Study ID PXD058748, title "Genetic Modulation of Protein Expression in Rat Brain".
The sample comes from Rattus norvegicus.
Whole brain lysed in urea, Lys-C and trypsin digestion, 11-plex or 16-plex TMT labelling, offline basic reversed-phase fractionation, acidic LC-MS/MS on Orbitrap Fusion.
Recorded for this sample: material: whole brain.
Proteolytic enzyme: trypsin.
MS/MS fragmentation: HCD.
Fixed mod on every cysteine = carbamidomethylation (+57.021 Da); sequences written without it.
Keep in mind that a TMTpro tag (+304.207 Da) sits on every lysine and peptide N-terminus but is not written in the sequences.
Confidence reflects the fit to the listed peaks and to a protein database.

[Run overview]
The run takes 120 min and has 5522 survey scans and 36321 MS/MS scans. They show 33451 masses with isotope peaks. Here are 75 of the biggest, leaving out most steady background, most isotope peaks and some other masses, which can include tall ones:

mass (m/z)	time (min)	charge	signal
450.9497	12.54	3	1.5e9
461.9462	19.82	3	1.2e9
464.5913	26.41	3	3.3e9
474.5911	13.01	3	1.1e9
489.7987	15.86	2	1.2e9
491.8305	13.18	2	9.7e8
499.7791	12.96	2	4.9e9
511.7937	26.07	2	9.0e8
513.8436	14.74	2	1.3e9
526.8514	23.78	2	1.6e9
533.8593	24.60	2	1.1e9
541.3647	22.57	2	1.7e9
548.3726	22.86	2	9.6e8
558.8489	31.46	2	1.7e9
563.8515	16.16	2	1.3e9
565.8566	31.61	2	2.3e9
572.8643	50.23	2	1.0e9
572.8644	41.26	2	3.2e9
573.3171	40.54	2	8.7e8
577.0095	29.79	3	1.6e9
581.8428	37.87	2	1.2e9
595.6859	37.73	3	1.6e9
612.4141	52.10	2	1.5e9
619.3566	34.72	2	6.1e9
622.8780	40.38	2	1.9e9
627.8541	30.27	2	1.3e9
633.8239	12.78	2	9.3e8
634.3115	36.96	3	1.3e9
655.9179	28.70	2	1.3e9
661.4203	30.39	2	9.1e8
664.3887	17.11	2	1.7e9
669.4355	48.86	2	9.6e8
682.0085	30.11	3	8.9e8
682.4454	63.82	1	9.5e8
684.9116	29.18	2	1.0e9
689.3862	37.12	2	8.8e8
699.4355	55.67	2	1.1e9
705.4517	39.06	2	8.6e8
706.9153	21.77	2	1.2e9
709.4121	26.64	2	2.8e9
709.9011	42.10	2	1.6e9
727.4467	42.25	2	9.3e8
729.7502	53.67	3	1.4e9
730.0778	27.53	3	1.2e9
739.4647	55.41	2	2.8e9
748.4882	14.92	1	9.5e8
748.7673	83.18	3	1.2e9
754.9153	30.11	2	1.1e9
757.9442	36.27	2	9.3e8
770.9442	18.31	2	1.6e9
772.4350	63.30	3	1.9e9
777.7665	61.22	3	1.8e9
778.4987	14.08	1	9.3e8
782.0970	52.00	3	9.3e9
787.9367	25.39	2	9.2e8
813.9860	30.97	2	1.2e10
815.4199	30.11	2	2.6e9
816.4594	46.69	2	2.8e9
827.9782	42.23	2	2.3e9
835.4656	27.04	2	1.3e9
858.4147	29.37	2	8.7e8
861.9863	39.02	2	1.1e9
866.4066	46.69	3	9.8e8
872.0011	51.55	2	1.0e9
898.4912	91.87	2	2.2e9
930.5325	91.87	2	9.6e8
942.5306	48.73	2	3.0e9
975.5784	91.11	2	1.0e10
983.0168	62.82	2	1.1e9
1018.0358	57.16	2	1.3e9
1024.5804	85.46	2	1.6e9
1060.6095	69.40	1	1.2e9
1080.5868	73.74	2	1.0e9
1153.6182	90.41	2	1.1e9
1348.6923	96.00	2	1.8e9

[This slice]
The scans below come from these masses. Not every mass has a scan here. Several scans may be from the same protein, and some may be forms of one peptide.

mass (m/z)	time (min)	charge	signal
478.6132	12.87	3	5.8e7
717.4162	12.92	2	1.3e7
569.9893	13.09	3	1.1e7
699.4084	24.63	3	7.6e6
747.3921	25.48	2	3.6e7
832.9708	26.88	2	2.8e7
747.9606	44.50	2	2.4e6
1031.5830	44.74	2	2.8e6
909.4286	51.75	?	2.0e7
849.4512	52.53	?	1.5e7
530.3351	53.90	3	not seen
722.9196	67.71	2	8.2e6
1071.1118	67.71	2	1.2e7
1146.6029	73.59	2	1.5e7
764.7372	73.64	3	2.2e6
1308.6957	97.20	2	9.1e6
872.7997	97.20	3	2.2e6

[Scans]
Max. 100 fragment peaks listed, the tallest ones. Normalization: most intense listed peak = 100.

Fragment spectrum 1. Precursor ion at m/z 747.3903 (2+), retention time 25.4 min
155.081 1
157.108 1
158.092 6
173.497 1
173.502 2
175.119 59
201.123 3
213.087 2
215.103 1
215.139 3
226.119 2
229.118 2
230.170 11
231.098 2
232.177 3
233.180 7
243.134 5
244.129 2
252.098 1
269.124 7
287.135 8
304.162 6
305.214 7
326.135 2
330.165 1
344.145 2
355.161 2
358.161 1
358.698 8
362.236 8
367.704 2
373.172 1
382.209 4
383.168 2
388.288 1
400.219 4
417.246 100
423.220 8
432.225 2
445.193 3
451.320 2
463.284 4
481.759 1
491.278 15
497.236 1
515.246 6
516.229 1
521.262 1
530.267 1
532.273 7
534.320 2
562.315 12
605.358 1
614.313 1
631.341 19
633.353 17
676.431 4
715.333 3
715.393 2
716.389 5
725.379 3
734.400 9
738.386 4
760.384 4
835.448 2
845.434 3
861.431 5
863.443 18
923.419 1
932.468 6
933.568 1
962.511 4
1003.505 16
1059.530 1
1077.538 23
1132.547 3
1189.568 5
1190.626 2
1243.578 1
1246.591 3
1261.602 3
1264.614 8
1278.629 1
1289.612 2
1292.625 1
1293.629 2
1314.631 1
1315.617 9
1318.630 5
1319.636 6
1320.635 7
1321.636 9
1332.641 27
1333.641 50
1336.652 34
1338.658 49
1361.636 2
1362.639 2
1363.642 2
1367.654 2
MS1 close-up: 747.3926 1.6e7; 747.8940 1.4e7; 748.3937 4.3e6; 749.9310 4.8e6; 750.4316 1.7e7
Best hit: GEAATEVDLER 99%
Source protein: non-specific serine/threonine protein kinase (Slk, A6JHQ8)
Annotated peaks: [(157.108, "y1-18"), (158.092, "y1-17"), (175.119, "y1"), (201.123, "internal EV-28"), (213.087, "internal TE-18"), (215.103, "internal VD"), (215.139, "internal LE-28"), (226.119, "internal AAT-18"), (229.118, "internal EV"), (231.098, "internal TE"), (243.134, "internal LE"), (244.129, "internal AAT"), (287.135, "y2-17"), (304.162, "y2"), (305.214, "tag ion"), (326.135, "internal EVD-18"), (330.165, "internal TEV"), (344.145, "internal EVD"), (358.161, "internal DLE"), (362.236, "b1"), (373.172, "internal EAAT"), (400.219, "y3-17"), (417.246, "y3"), (445.193, "internal TEVD"), (463.284, "a2"), (491.278, "b2"), (515.246, "y4-17"), (532.273, "y4"), (534.320, "a3"), (562.315, "b3"), (605.358, "a4"), (614.313, "y5-17"), (631.341, "y5"), (633.353, "b4"), (716.389, "b5-18"), (734.400, "b5"), (738.386, "precursor-18^2"), (760.384, "y6"), (835.448, "a6"), (845.434, "b6-18"), (861.431, "y7"), (863.443, "b6"), (932.468, "y8"), (962.511, "b7"), (1003.505, "y9"), (1059.530, "b8-18"), (1077.538, "b8"), (1132.547, "y10"), (1190.626, "b9")]

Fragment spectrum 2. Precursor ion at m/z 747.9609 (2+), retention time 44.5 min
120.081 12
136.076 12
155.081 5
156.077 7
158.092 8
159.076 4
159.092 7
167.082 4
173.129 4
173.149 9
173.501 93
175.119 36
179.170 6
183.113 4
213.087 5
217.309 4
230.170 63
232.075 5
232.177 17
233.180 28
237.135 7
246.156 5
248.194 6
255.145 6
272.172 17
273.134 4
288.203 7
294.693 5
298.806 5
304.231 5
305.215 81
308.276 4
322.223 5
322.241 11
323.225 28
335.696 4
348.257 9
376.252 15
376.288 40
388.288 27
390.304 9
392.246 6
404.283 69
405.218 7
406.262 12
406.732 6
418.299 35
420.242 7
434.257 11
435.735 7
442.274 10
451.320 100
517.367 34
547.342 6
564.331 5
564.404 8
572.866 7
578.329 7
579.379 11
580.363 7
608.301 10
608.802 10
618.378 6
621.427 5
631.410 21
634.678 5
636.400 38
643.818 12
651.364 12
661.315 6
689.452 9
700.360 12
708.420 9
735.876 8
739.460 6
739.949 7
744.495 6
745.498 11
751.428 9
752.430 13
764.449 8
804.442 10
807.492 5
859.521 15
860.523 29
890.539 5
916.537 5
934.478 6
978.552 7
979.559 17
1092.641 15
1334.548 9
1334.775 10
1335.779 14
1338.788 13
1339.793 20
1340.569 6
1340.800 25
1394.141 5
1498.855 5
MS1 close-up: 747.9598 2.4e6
Best hit: VINIDGQK 99%
Source protein: Histone-lysine N-methyltransferase (Kmt2a, F1M0L3)
Annotated peaks: [(305.215, "tag ion"), (376.288, "a1"), (404.283, "b1"), (451.320, "y1"), (517.367, "b2"), (579.379, "y2"), (631.410, "b3"), (636.400, "y3"), (744.495, "b4"), (751.428, "y4"), (859.521, "b5"), (916.537, "b6"), (978.552, "y6")]

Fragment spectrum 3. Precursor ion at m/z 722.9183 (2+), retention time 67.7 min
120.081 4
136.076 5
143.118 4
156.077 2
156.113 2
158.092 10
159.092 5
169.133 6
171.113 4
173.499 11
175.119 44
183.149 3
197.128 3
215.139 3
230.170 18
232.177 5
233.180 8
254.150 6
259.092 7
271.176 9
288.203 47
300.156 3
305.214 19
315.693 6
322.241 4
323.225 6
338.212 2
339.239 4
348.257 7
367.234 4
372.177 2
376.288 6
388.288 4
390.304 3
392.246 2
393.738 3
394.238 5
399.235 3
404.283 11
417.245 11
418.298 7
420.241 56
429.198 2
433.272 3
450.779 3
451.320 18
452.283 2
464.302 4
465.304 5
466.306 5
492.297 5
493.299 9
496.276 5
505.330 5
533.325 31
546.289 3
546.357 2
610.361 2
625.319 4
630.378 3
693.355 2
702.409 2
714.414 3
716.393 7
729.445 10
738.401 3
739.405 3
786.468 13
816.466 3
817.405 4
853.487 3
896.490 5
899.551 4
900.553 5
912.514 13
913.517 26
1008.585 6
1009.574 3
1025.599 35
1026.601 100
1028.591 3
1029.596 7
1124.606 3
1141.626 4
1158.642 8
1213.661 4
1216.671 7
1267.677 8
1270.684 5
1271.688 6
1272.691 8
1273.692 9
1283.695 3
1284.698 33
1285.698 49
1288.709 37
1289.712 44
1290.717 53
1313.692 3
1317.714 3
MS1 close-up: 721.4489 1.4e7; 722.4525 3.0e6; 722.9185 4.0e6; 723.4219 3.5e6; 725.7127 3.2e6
Best hit: DLPVGLEELR 99%
Source protein: [histone H3]-trimethyl-L-lysine(4) demethylase (Kdm5c, A0ABK0LYB6)
Annotated peaks: [(158.092, "y1-17"), (175.119, "y1"), (254.150, "internal PVG"), (271.176, "y2-17"), (288.203, "y2"), (300.156, "internal GLE"), (305.214, "tag ion"), (367.234, "internal LPVG"), (372.177, "internal LEE"), (392.246, "a1"), (399.235, "y3-18"), (417.245, "y3"), (420.241, "b1"), (429.198, "internal GLEE"), (496.276, "internal PVGLE"), (505.330, "a2"), (533.325, "b2"), (546.289, "y4"), (625.319, "internal PVGLEE"), (630.378, "b3"), (716.393, "y6"), (729.445, "b4"), (786.468, "b5"), (899.551, "b6"), (900.553, "b6 iso1"), (912.514, "y8"), (1025.599, "y9"), (1028.591, "b7")]

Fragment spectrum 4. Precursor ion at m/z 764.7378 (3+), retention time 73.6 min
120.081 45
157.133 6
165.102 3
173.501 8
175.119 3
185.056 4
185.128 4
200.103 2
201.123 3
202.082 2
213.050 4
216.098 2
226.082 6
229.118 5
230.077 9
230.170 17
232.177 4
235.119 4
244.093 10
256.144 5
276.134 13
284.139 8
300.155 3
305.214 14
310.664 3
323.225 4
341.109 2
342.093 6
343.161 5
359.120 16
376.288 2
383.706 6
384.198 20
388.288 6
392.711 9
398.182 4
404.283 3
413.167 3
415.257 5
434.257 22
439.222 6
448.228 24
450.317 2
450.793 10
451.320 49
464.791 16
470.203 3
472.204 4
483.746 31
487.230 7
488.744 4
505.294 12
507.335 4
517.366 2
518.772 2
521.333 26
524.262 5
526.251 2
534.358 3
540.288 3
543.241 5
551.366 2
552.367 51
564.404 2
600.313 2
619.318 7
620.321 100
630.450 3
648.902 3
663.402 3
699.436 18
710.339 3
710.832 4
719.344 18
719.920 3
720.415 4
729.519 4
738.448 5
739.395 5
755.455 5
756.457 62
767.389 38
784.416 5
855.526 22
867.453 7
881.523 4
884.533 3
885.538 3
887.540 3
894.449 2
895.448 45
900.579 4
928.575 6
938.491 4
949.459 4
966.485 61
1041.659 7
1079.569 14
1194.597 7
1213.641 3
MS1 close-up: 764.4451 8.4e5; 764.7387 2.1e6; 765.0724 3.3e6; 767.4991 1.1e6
Best hit: EADFQAIDNEVGFTK 99%
Source protein: non-specific serine/threonine protein kinase (Slk, A6JHQ8)
Annotated peaks: [(120.081, "immonium F"), (157.133, "internal AI-28"), (185.128, "internal AI"), (200.103, "internal QA"), (201.123, "internal ID-28"), (202.082, "internal DN-28"), (216.098, "internal NE-28"), (226.082, "internal NE-18"), (229.118, "internal ID"), (230.077, "internal DN"), (244.093, "internal NE"), (276.134, "internal FQ"), (300.155, "internal AID"), (305.214, "tag ion"), (341.109, "internal DNE-18"), (343.161, "internal IDN"), (359.120, "internal DNE"), (434.257, "b1"), (451.320, "y1"), (472.204, "internal IDNE"), (505.294, "b2"), (534.358, "y2-18"), (552.367, "y2"), (620.321, "b3"), (699.436, "y3"), (738.448, "y4-18"), (739.395, "a4"), (756.457, "y4"), (767.389, "b4"), (855.526, "y5"), (867.453, "a5"), (895.448, "b5"), (938.491, "a6"), (949.459, "b6-17"), (966.485, "b6"), (1079.569, "b7"), (1194.597, "b8"), (1213.641, "y8")]

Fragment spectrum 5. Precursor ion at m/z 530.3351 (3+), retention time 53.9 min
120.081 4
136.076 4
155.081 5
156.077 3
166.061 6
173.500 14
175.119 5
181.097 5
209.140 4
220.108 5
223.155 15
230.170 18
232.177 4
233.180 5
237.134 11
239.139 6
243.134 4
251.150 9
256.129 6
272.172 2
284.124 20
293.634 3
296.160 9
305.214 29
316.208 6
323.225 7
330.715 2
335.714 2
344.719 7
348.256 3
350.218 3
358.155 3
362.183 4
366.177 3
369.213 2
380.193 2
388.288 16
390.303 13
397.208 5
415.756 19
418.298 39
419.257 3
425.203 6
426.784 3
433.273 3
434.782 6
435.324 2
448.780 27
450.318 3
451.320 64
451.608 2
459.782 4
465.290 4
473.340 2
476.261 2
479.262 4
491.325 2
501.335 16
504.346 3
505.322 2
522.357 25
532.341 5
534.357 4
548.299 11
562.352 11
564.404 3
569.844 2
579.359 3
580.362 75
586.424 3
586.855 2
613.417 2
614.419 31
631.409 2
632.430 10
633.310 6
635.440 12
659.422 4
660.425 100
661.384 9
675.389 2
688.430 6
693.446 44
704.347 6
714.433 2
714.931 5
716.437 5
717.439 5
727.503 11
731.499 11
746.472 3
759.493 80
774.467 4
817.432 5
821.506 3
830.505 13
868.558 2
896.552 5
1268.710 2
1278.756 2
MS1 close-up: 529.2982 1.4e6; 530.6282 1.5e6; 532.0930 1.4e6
Best hit: IIEVHIEK 99%
Source protein: Ankyrin-3 (Ank3, O70511)
Annotated peaks: [(209.140, "internal VH-28"), (223.155, "internal HI-28"), (237.134, "internal VH"), (243.134, "internal IE"), (251.150, "internal HI"), (305.214, "tag ion"), (350.218, "internal VHI"), (362.183, "internal HIE-18"), (366.177, "internal EVH"), (380.193, "internal HIE"), (390.303, "a1"), (415.756, "y4^2"), (418.298, "b1"), (448.780, "b5^2"), (451.320, "y1"), (465.290, "y5^2"), (479.262, "internal IEVH"), (505.322, "b6^2"), (562.352, "y2-18"), (569.844, "b7^2"), (580.362, "y2"), (632.430, "a3"), (660.425, "b3"), (693.446, "y3"), (731.499, "a4"), (759.493, "b4"), (830.505, "y4"), (868.558, "a5"), (896.552, "b5")]

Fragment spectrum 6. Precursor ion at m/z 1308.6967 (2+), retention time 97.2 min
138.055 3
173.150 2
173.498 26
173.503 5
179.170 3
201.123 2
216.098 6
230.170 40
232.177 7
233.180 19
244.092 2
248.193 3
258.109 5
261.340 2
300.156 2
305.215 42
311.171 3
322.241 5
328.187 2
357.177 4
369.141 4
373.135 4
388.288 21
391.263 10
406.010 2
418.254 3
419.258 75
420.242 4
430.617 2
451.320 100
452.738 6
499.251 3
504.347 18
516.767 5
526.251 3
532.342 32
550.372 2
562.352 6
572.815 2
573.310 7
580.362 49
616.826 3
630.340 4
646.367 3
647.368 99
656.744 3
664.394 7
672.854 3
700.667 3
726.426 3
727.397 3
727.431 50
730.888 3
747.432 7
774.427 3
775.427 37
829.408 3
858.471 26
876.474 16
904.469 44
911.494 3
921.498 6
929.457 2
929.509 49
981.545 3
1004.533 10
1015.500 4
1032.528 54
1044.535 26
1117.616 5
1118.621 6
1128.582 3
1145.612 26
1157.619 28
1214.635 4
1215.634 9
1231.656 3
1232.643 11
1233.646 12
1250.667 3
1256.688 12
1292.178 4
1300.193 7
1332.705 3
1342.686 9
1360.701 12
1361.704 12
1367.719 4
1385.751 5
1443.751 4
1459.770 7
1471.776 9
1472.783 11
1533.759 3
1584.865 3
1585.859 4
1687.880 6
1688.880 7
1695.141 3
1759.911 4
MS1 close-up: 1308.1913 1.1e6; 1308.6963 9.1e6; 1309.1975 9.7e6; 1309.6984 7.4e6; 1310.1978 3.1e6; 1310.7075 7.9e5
Best hit: NLDQEQLSQVLDAMFEK 99%
Source protein: cAMP-dependent protein kinase type II-alpha regulatory subunit (Prkar2a, P12368)
Annotated peaks: [(201.123, "internal LS"), (216.098, "internal SQ"), (244.092, "internal DQ"), (258.109, "internal QE"), (300.156, "internal LDA"), (305.215, "tag ion"), (328.187, "internal VLD"), (357.177, "internal LDQ"), (373.135, "internal DQE"), (391.263, "a1"), (419.258, "b1"), (451.320, "y1"), (499.251, "internal QEQL"), (504.347, "a2"), (532.342, "b2"), (562.352, "y2-18"), (580.362, "y2"), (630.340, "b3-17"), (647.368, "b3"), (727.431, "y3"), (747.432, "a4"), (775.427, "b4"), (858.471, "y4"), (876.474, "a5"), (904.469, "b5"), (911.494, "y5-18"), (929.509, "y5"), (1004.533, "a6"), (1015.500, "b6-17"), (1032.528, "b6"), (1044.535, "y6"), (1117.616, "a7"), (1118.621, "a7 iso1"), (1128.582, "b7-17"), (1145.612, "b7"), (1157.619, "y7"), (1214.635, "b8-18"), (1232.643, "b8"), (1233.646, "b8 iso1"), (1256.688, "y8"), (1300.193, "precursor-17^2"), (1332.705, "a9"), (1342.686, "b9-18"), (1360.701, "b9"), (1361.704, "b9 iso1"), (1367.719, "y9-17"), (1459.770, "b10"), (1471.776, "y10"), (1472.783, "y10 iso1"), (1584.865, "y11"), (1585.859, "y11 iso1"), (1687.880, "b12"), (1688.880, "b12 iso1")]

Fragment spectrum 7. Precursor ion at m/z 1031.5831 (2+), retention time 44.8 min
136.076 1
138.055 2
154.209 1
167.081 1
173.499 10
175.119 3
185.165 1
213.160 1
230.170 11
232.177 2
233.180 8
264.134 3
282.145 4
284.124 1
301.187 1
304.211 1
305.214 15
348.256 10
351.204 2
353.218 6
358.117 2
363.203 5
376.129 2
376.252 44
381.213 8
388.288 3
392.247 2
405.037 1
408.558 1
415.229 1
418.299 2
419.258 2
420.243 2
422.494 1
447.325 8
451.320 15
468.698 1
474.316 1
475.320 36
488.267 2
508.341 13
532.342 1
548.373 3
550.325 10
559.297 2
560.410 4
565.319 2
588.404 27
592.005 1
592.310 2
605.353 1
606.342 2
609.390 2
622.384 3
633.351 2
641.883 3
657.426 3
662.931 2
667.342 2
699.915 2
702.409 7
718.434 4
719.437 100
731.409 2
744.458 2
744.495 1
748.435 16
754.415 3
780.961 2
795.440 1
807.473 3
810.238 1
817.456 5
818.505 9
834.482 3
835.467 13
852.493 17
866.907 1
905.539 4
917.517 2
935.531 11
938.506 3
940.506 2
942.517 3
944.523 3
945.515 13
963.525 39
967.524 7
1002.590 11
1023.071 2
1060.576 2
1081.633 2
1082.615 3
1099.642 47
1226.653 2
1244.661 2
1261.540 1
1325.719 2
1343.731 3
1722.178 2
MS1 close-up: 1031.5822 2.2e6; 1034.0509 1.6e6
Best hit: AVLCSQPPSVPNGK 99%
Source protein: Multiple domain complement regulator 1 (Csmd1, Q45NC2)
Annotated peaks: [(185.165, "internal VL-28"), (213.160, "internal VL"), (264.134, "internal PPS-18"), (282.145, "internal PPS"), (305.214, "tag ion"), (348.256, "a1"), (358.117, "internal CSQ-18"), (376.129, "internal CSQ"), (376.252, "b1"), (381.213, "internal PPSV"), (447.325, "a2"), (451.320, "y1"), (475.320, "b2"), (508.341, "y2"), (550.325, "y8^2"), (560.410, "a3"), (588.404, "b3"), (592.310, "internal PPSVPN"), (605.353, "y3-17"), (622.384, "y3"), (702.409, "y4-17"), (719.437, "y4"), (748.435, "b4"), (807.473, "a5"), (817.456, "b5-18"), (818.505, "y5"), (835.467, "b5"), (905.539, "y6"), (935.531, "a6"), (945.515, "b6-18"), (963.525, "b6"), (1002.590, "y7"), (1023.071, "precursor-17^2"), (1060.576, "b7"), (1081.633, "y8-18"), (1082.615, "y8-17"), (1099.642, "y8"), (1226.653, "b9-18"), (1244.661, "b9"), (1325.719, "b10-18"), (1343.731, "b10")]

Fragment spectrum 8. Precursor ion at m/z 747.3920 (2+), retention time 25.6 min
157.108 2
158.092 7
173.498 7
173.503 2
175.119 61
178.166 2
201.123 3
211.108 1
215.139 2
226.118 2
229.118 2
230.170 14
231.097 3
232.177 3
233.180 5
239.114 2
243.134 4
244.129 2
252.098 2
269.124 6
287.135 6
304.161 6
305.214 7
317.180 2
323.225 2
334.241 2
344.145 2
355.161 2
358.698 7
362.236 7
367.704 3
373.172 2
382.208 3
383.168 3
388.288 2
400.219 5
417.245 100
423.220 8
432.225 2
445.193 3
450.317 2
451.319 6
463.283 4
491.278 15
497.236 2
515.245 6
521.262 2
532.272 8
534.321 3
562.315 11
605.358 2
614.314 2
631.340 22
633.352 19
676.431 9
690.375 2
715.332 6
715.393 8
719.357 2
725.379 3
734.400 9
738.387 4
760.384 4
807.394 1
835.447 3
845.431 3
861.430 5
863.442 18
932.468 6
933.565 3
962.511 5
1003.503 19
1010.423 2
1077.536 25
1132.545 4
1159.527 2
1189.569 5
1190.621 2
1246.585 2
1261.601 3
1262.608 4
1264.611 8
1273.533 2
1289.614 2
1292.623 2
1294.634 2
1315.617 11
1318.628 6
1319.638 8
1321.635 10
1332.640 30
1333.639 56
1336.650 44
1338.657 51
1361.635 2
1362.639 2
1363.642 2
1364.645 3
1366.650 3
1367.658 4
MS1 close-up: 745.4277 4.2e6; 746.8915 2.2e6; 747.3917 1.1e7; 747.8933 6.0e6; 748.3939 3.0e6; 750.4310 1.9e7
The same precursor as scan 1 and at about the same time. The peaks in common include that scan's y3, y4, y5, y6, y7, y8, y9 and y10.
Best hit: GEAATEVDLER 99%
Source protein: non-specific serine/threonine protein kinase (Slk, A6JHQ8)
Annotated peaks: [(157.108, "y1-18"), (158.092, "y1-17"), (175.119, "y1"), (201.123, "internal EV-28"), (211.108, "internal EV-18"), (215.139, "internal LE-28"), (226.118, "internal AAT-18"), (229.118, "internal EV"), (231.097, "internal TE"), (243.134, "internal LE"), (244.129, "internal AAT"), (287.135, "y2-17"), (304.161, "y2"), (305.214, "tag ion"), (334.241, "a1"), (344.145, "internal EVD"), (362.236, "b1"), (373.172, "internal EAAT"), (400.219, "y3-17"), (417.245, "y3"), (445.193, "internal TEVD"), (463.283, "a2"), (491.278, "b2"), (515.245, "y4-17"), (532.272, "y4"), (534.321, "a3"), (562.315, "b3"), (605.358, "a4"), (614.314, "y5-17"), (631.340, "y5"), (633.352, "b4"), (734.400, "b5"), (738.387, "precursor-18^2"), (760.384, "y6"), (835.447, "a6"), (845.431, "b6-18"), (861.430, "y7"), (863.442, "b6"), (932.468, "y8"), (962.511, "b7"), (1003.503, "y9"), (1077.536, "b8"), (1132.545, "y10"), (1190.621, "b9")]

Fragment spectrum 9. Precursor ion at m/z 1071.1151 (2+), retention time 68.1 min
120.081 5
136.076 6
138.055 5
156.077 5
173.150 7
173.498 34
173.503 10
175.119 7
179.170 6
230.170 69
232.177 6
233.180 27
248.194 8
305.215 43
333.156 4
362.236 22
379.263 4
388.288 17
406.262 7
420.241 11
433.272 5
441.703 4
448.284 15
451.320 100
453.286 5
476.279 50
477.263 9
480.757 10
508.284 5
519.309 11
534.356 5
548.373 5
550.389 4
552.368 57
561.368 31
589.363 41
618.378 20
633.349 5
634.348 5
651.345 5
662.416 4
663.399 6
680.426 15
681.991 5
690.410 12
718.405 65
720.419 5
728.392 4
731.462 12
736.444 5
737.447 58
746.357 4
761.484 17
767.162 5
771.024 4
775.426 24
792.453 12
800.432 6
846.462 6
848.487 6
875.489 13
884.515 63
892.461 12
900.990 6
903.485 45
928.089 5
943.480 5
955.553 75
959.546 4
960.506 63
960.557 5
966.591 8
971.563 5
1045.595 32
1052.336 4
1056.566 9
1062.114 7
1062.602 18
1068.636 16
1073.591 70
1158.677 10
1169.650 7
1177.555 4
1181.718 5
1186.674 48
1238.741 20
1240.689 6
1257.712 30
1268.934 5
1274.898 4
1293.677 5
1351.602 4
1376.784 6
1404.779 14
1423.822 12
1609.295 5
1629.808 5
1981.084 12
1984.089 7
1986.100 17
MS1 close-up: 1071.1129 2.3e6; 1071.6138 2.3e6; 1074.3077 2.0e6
Best hit: GNLEGQGLIAFGQTK 99%
Source protein: Solute carrier family 25 member 44 (Slc25a44, A6J675)
Annotated peaks: [(120.081, "immonium F"), (305.215, "tag ion"), (333.156, "internal FGQ"), (362.236, "b1"), (448.284, "a2"), (451.320, "y1"), (476.279, "b2"), (534.356, "y2-18"), (552.368, "y2"), (561.368, "a3"), (589.363, "b3"), (662.416, "y3-18"), (663.399, "y3-17"), (680.426, "y3"), (690.410, "a4"), (718.405, "b4"), (720.419, "y4-17"), (737.447, "y4"), (775.426, "b5"), (875.489, "a6"), (884.515, "y5"), (903.485, "b6"), (943.480, "b7-17"), (955.553, "y6"), (960.506, "b7"), (1045.595, "a8"), (1056.566, "b8-17"), (1062.114, "precursor-18^2"), (1062.602, "precursor-17^2"), (1068.636, "y7"), (1073.591, "b8"), (1158.677, "a9"), (1169.650, "b9-17"), (1181.718, "y8"), (1186.674, "b9"), (1238.741, "y9"), (1240.689, "b10-17"), (1257.712, "b10"), (1376.784, "a11"), (1404.779, "b11"), (1423.822, "y11")]

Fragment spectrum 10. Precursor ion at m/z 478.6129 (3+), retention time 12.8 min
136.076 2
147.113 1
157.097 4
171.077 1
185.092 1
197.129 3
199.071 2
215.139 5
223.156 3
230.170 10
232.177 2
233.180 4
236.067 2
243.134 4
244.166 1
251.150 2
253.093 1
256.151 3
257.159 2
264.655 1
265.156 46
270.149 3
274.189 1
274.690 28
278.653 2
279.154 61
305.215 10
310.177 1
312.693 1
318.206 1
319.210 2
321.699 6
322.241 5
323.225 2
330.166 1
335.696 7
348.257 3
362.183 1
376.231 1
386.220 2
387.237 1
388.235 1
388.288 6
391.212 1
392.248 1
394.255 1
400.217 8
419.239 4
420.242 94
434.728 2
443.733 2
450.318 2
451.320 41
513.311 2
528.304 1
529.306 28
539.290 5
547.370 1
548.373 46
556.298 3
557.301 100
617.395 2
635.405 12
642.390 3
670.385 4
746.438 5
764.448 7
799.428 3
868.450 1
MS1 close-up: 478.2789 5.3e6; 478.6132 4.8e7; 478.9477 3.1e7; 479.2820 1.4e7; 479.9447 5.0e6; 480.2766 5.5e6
Best hit: DHIESPK 99%
Source protein: Calmodulin-regulated spectrin-associated protein 2 (Camsap2, D4AEC2)
Annotated peaks: [(157.097, "internal SP-28"), (185.092, "internal SP"), (215.139, "internal IE-28"), (223.156, "internal HI-28"), (243.134, "internal IE"), (251.150, "internal HI"), (270.149, "b2-18^2"), (274.690, "y2^2"), (279.154, "b2^2"), (305.215, "tag ion"), (318.206, "y3^2"), (330.166, "internal IES"), (335.696, "b3^2"), (391.212, "b4-18^2"), (392.248, "a1"), (400.217, "b4^2"), (420.242, "b1"), (434.728, "b5-18^2"), (443.733, "b5^2"), (451.320, "y1"), (529.306, "a2"), (539.290, "b2-18"), (548.373, "y2"), (557.301, "b2"), (617.395, "y3-18"), (635.405, "y3"), (642.390, "a3"), (670.385, "b3"), (746.438, "y4-18"), (764.448, "y4"), (799.428, "b4"), (868.450, "b5-18")]

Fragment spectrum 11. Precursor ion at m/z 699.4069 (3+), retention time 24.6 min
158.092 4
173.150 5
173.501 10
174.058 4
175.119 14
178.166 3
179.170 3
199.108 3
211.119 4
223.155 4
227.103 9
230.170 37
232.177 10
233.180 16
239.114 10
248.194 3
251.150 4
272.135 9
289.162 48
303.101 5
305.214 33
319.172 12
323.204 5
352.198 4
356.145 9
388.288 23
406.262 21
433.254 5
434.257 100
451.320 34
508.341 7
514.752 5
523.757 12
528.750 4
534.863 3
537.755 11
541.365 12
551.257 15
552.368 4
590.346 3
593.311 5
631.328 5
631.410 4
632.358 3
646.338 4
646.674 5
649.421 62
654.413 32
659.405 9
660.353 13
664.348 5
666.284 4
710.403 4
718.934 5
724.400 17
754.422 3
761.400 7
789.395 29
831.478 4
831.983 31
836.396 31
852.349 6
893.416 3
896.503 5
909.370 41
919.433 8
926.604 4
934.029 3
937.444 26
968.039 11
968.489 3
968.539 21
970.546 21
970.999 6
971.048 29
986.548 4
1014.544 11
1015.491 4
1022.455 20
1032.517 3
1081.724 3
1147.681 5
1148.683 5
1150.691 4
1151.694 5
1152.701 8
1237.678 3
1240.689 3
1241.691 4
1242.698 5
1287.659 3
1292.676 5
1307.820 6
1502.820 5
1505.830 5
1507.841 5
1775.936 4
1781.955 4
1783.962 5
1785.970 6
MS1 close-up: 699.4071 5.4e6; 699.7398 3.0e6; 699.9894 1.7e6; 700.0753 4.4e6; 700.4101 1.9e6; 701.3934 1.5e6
Best hit: EPEEPEKPTK 99%
Source protein: Transient receptor potential cation channel subfamily M member 3 (Trpm3, A0A8I6ALW5)
Annotated peaks: [(305.214, "tag ion"), (356.145, "internal PEE"), (406.262, "a1"), (434.257, "b1"), (451.320, "y1"), (541.365, "y4^2"), (552.368, "y2"), (631.410, "y3-18"), (632.358, "a3"), (649.421, "y3"), (654.413, "y6^2"), (659.405, "internal PEK"), (660.353, "b3"), (718.934, "y7^2"), (724.400, "b7^2"), (761.400, "a4"), (789.395, "b4"), (831.983, "y9^2"), (1014.544, "internal PEEPEK"), (1015.491, "b6"), (1081.724, "y4"), (1307.820, "y6")]

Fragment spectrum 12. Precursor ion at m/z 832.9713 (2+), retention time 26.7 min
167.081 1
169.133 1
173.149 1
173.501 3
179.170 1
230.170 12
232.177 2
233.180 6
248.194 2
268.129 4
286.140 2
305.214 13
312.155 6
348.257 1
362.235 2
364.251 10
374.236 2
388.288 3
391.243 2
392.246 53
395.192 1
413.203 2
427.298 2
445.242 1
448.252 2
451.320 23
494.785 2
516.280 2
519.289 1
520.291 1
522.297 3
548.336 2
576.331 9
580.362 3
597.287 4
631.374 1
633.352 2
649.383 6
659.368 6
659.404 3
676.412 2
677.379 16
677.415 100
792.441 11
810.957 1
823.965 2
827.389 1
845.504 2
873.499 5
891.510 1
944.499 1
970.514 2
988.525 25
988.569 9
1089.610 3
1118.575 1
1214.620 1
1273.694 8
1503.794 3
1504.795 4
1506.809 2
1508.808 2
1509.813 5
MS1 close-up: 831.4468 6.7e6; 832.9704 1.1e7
Best hit: SPSTPVDPEK 99%
Source protein: Calmodulin-regulated spectrin-associated protein 2 (Camsap2, D4AEC2)
Annotated peaks: [(268.129, "internal PST-18"), (286.140, "internal PST"), (305.214, "tag ion"), (312.155, "internal PVD"), (364.251, "a1"), (392.246, "b1"), (413.203, "internal TPVD"), (451.320, "y1"), (494.785, "y6^2"), (548.336, "a3"), (576.331, "b3"), (580.362, "y2"), (597.287, "internal PSTPVD"), (649.383, "a4"), (659.368, "b4-18"), (659.404, "y3-18"), (677.379, "b4"), (677.415, "y3"), (792.441, "y4"), (823.965, "precursor-18^2"), (845.504, "a6"), (873.499, "b6"), (891.510, "y5"), (970.514, "b7-18"), (988.525, "b7"), (988.569, "y6"), (1089.610, "y7"), (1214.620, "b9"), (1273.694, "y9")]

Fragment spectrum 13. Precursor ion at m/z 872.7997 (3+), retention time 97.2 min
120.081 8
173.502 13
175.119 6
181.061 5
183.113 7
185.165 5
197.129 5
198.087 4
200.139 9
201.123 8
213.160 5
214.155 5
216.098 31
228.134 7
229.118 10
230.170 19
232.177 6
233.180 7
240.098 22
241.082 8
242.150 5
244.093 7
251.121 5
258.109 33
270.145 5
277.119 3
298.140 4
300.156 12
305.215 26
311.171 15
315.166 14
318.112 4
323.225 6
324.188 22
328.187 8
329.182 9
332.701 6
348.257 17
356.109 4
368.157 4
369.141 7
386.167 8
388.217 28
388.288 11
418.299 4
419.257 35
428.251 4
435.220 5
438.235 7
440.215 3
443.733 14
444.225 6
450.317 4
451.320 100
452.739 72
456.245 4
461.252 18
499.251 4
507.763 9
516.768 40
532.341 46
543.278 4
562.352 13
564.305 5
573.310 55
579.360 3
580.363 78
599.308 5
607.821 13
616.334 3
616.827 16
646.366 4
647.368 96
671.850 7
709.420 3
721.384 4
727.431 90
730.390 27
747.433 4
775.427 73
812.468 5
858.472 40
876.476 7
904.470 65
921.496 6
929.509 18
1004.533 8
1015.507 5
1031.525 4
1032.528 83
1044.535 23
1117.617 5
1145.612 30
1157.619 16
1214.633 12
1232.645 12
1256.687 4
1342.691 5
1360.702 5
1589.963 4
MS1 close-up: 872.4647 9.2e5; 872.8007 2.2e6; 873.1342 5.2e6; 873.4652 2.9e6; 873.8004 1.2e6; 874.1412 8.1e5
Same neutral mass as scan 6, at another charge and at about the same time. Shared peaks include that scan's y1, y2, y3, y4, y5, y6, y7 and y8.
Best hit: NLDQEQLSQVLDAMFEK 99%
Source protein: cAMP-dependent protein kinase type II-alpha regulatory subunit (Prkar2a, P12368)
Annotated peaks: [(120.081, "immonium F"), (183.113, "internal LS-18"), (185.165, "internal VL-28"), (198.087, "internal SQ-18"), (200.139, "internal QV-28"), (201.123, "internal LS"), (213.160, "internal VL"), (214.155, "internal QL-28"), (216.098, "internal SQ"), (228.134, "internal QV"), (229.118, "internal LD"), (240.098, "internal QE-18"), (242.150, "internal QL"), (244.093, "internal DQ"), (258.109, "internal QE"), (277.119, "internal FE"), (300.156, "internal LDA"), (305.215, "tag ion"), (311.171, "internal QLS-18"), (315.166, "internal SQV"), (318.112, "internal DAM"), (328.187, "internal VLD"), (329.182, "internal QLS"), (368.157, "internal QEQ-18"), (386.167, "internal QEQ"), (419.257, "b1"), (428.251, "internal LSQV"), (451.320, "y1"), (456.245, "internal QVLD"), (499.251, "internal QEQL"), (532.341, "b2"), (562.352, "y2-18"), (580.363, "y2"), (647.368, "b3"), (709.420, "y3-18"), (727.431, "y3"), (747.433, "a4"), (775.427, "b4"), (858.472, "y4"), (876.476, "a5"), (904.470, "b5"), (929.509, "y5"), (1004.533, "a6"), (1015.507, "b6-17"), (1032.528, "b6"), (1044.535, "y6"), (1117.617, "a7"), (1145.612, "b7"), (1157.619, "y7"), (1214.633, "b8-18"), (1232.645, "b8"), (1256.687, "y8"), (1342.691, "b9-18"), (1360.702, "b9")]

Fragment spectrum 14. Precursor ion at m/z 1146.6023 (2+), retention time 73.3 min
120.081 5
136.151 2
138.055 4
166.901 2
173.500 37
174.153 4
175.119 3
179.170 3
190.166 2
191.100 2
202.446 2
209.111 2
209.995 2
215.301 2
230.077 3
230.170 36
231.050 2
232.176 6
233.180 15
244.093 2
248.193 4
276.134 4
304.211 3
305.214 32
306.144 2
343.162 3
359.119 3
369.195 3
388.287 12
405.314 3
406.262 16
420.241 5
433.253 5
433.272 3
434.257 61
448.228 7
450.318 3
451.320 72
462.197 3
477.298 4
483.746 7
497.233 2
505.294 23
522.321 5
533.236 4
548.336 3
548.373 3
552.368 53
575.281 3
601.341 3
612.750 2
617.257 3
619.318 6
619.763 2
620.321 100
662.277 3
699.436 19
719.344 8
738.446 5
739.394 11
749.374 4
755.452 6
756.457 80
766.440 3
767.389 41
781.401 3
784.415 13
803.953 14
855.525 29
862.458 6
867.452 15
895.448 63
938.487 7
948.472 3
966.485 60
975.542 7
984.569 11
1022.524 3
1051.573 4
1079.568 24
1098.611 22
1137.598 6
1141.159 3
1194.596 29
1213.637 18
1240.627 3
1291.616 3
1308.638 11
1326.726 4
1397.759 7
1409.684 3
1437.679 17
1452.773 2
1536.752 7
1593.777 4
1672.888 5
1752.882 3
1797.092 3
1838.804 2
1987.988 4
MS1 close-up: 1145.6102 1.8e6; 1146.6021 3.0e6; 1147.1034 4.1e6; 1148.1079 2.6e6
Same neutral mass as scan 4, at another charge and at about the same time. Shared peaks include scan 4's b7, b8, y1, y2, y3, y4, y5 and y8.
Best hit: EADFQAIDNEVGFTK 99%
Source protein: non-specific serine/threonine protein kinase (Slk, A6JHQ8)
Annotated peaks: [(120.081, "immonium F"), (230.077, "internal DN"), (244.093, "internal NE"), (276.134, "internal FQ"), (305.214, "tag ion"), (306.144, "internal GFT"), (343.162, "internal IDN"), (359.119, "internal DNE"), (406.262, "a1"), (434.257, "b1"), (451.320, "y1"), (462.197, "internal ADFQ"), (477.298, "a2"), (505.294, "b2"), (552.368, "y2"), (620.321, "b3"), (699.436, "y3"), (738.446, "y4-18"), (739.394, "a4"), (749.374, "b4-18"), (756.457, "y4"), (767.389, "b4"), (855.525, "y5"), (867.452, "a5"), (895.448, "b5"), (938.487, "a6"), (948.472, "b6-18"), (966.485, "b6"), (984.569, "y6"), (1051.573, "a7"), (1079.568, "b7"), (1098.611, "y7"), (1137.598, "precursor-18^2"), (1194.596, "b8"), (1213.637, "y8"), (1291.616, "b9-17"), (1308.638, "b9"), (1326.726, "y9"), (1397.759, "y10"), (1409.684, "a10"), (1437.679, "b10"), (1536.752, "b11"), (1593.777, "b12"), (1672.888, "y12")]

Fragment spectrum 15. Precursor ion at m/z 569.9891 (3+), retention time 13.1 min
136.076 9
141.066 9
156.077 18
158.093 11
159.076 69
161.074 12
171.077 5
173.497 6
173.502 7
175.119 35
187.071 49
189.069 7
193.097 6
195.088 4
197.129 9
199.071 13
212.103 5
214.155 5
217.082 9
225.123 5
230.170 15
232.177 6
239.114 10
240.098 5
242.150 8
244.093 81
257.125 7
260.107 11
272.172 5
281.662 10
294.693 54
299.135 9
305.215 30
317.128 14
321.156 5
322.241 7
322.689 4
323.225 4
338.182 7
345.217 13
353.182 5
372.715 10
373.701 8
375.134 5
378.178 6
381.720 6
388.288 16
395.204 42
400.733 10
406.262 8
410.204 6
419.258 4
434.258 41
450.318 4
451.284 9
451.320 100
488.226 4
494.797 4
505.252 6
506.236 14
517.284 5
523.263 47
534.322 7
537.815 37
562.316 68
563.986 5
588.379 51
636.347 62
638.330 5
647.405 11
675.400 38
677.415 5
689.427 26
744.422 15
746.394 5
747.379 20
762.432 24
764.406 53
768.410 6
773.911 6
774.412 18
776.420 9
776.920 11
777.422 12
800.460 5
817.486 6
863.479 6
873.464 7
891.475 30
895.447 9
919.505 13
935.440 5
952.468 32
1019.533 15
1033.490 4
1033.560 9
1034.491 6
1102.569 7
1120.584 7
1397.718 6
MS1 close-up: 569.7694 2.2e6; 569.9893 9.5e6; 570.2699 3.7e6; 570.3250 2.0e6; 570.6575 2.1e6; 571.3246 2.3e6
Best hit: EQLSEQTHK 99%
Source protein: Uveal autoantigen with coiled-coil domains and ankyrin repeats (Uaca, A6J551)
Annotated peaks: [(294.693, "y2^2"), (305.215, "tag ion"), (345.217, "y3^2"), (400.733, "y4-17^2"), (406.262, "a1"), (434.258, "b1"), (451.320, "y1"), (517.284, "y6^2"), (534.322, "a2"), (562.316, "b2"), (563.986, "precursor-18^3"), (588.379, "y2"), (647.405, "a3"), (675.400, "b3"), (689.427, "y3"), (744.422, "b4-18"), (762.432, "b4"), (800.460, "y4-17"), (817.486, "y4"), (863.479, "a5"), (873.464, "b5-18"), (891.475, "b5"), (1019.533, "b6"), (1033.560, "y6"), (1102.569, "b7-18"), (1120.584, "b7")]

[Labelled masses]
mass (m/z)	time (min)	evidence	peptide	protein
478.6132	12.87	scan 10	DHIESPK	Camsap2
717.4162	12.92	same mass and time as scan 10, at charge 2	DHIESPK	Camsap2
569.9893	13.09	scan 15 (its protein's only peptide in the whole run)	EQLSEQTHK	Uaca (rests on one peptide)
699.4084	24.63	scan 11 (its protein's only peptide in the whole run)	EPEEPEKPTK	Trpm3 (rests on one peptide)
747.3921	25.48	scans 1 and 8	GEAATEVDLER	Slk
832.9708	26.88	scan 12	SPSTPVDPEK	Camsap2
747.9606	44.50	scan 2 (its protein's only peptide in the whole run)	VINIDGQK	Kmt2a (rests on one peptide)
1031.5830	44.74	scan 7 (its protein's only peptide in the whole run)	AVLCSQPPSVPNGK	Csmd1 (rests on one peptide)
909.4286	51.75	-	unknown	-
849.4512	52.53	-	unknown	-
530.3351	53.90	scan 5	IIEVHIEK	Ank3
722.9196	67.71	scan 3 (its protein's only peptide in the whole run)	DLPVGLEELR	Kdm5c (rests on one peptide)
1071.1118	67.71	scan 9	GNLEGQGLIAFGQTK	Slc25a44
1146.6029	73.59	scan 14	EADFQAIDNEVGFTK	Slk
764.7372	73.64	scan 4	EADFQAIDNEVGFTK	Slk
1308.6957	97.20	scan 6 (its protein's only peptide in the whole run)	NLDQEQLSQVLDAMFEK	Prkar2a (rests on one peptide)
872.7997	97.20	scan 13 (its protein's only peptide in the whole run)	NLDQEQLSQVLDAMFEK	Prkar2a (rests on one peptide)

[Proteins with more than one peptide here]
- Scans 1, 4, 8 and 14: 2 peptides of non-specific serine/threonine protein kinase (Slk, A6JHQ8). These scans cover residues 508-522 and 670-680 of its 1234 residues.
- Scans 10 and 12: 2 peptides of Calmodulin-regulated spectrin-associated protein 2 (Camsap2, D4AEC2). These scans cover residues 845-854 and 1253-1259 of its 1470 residues.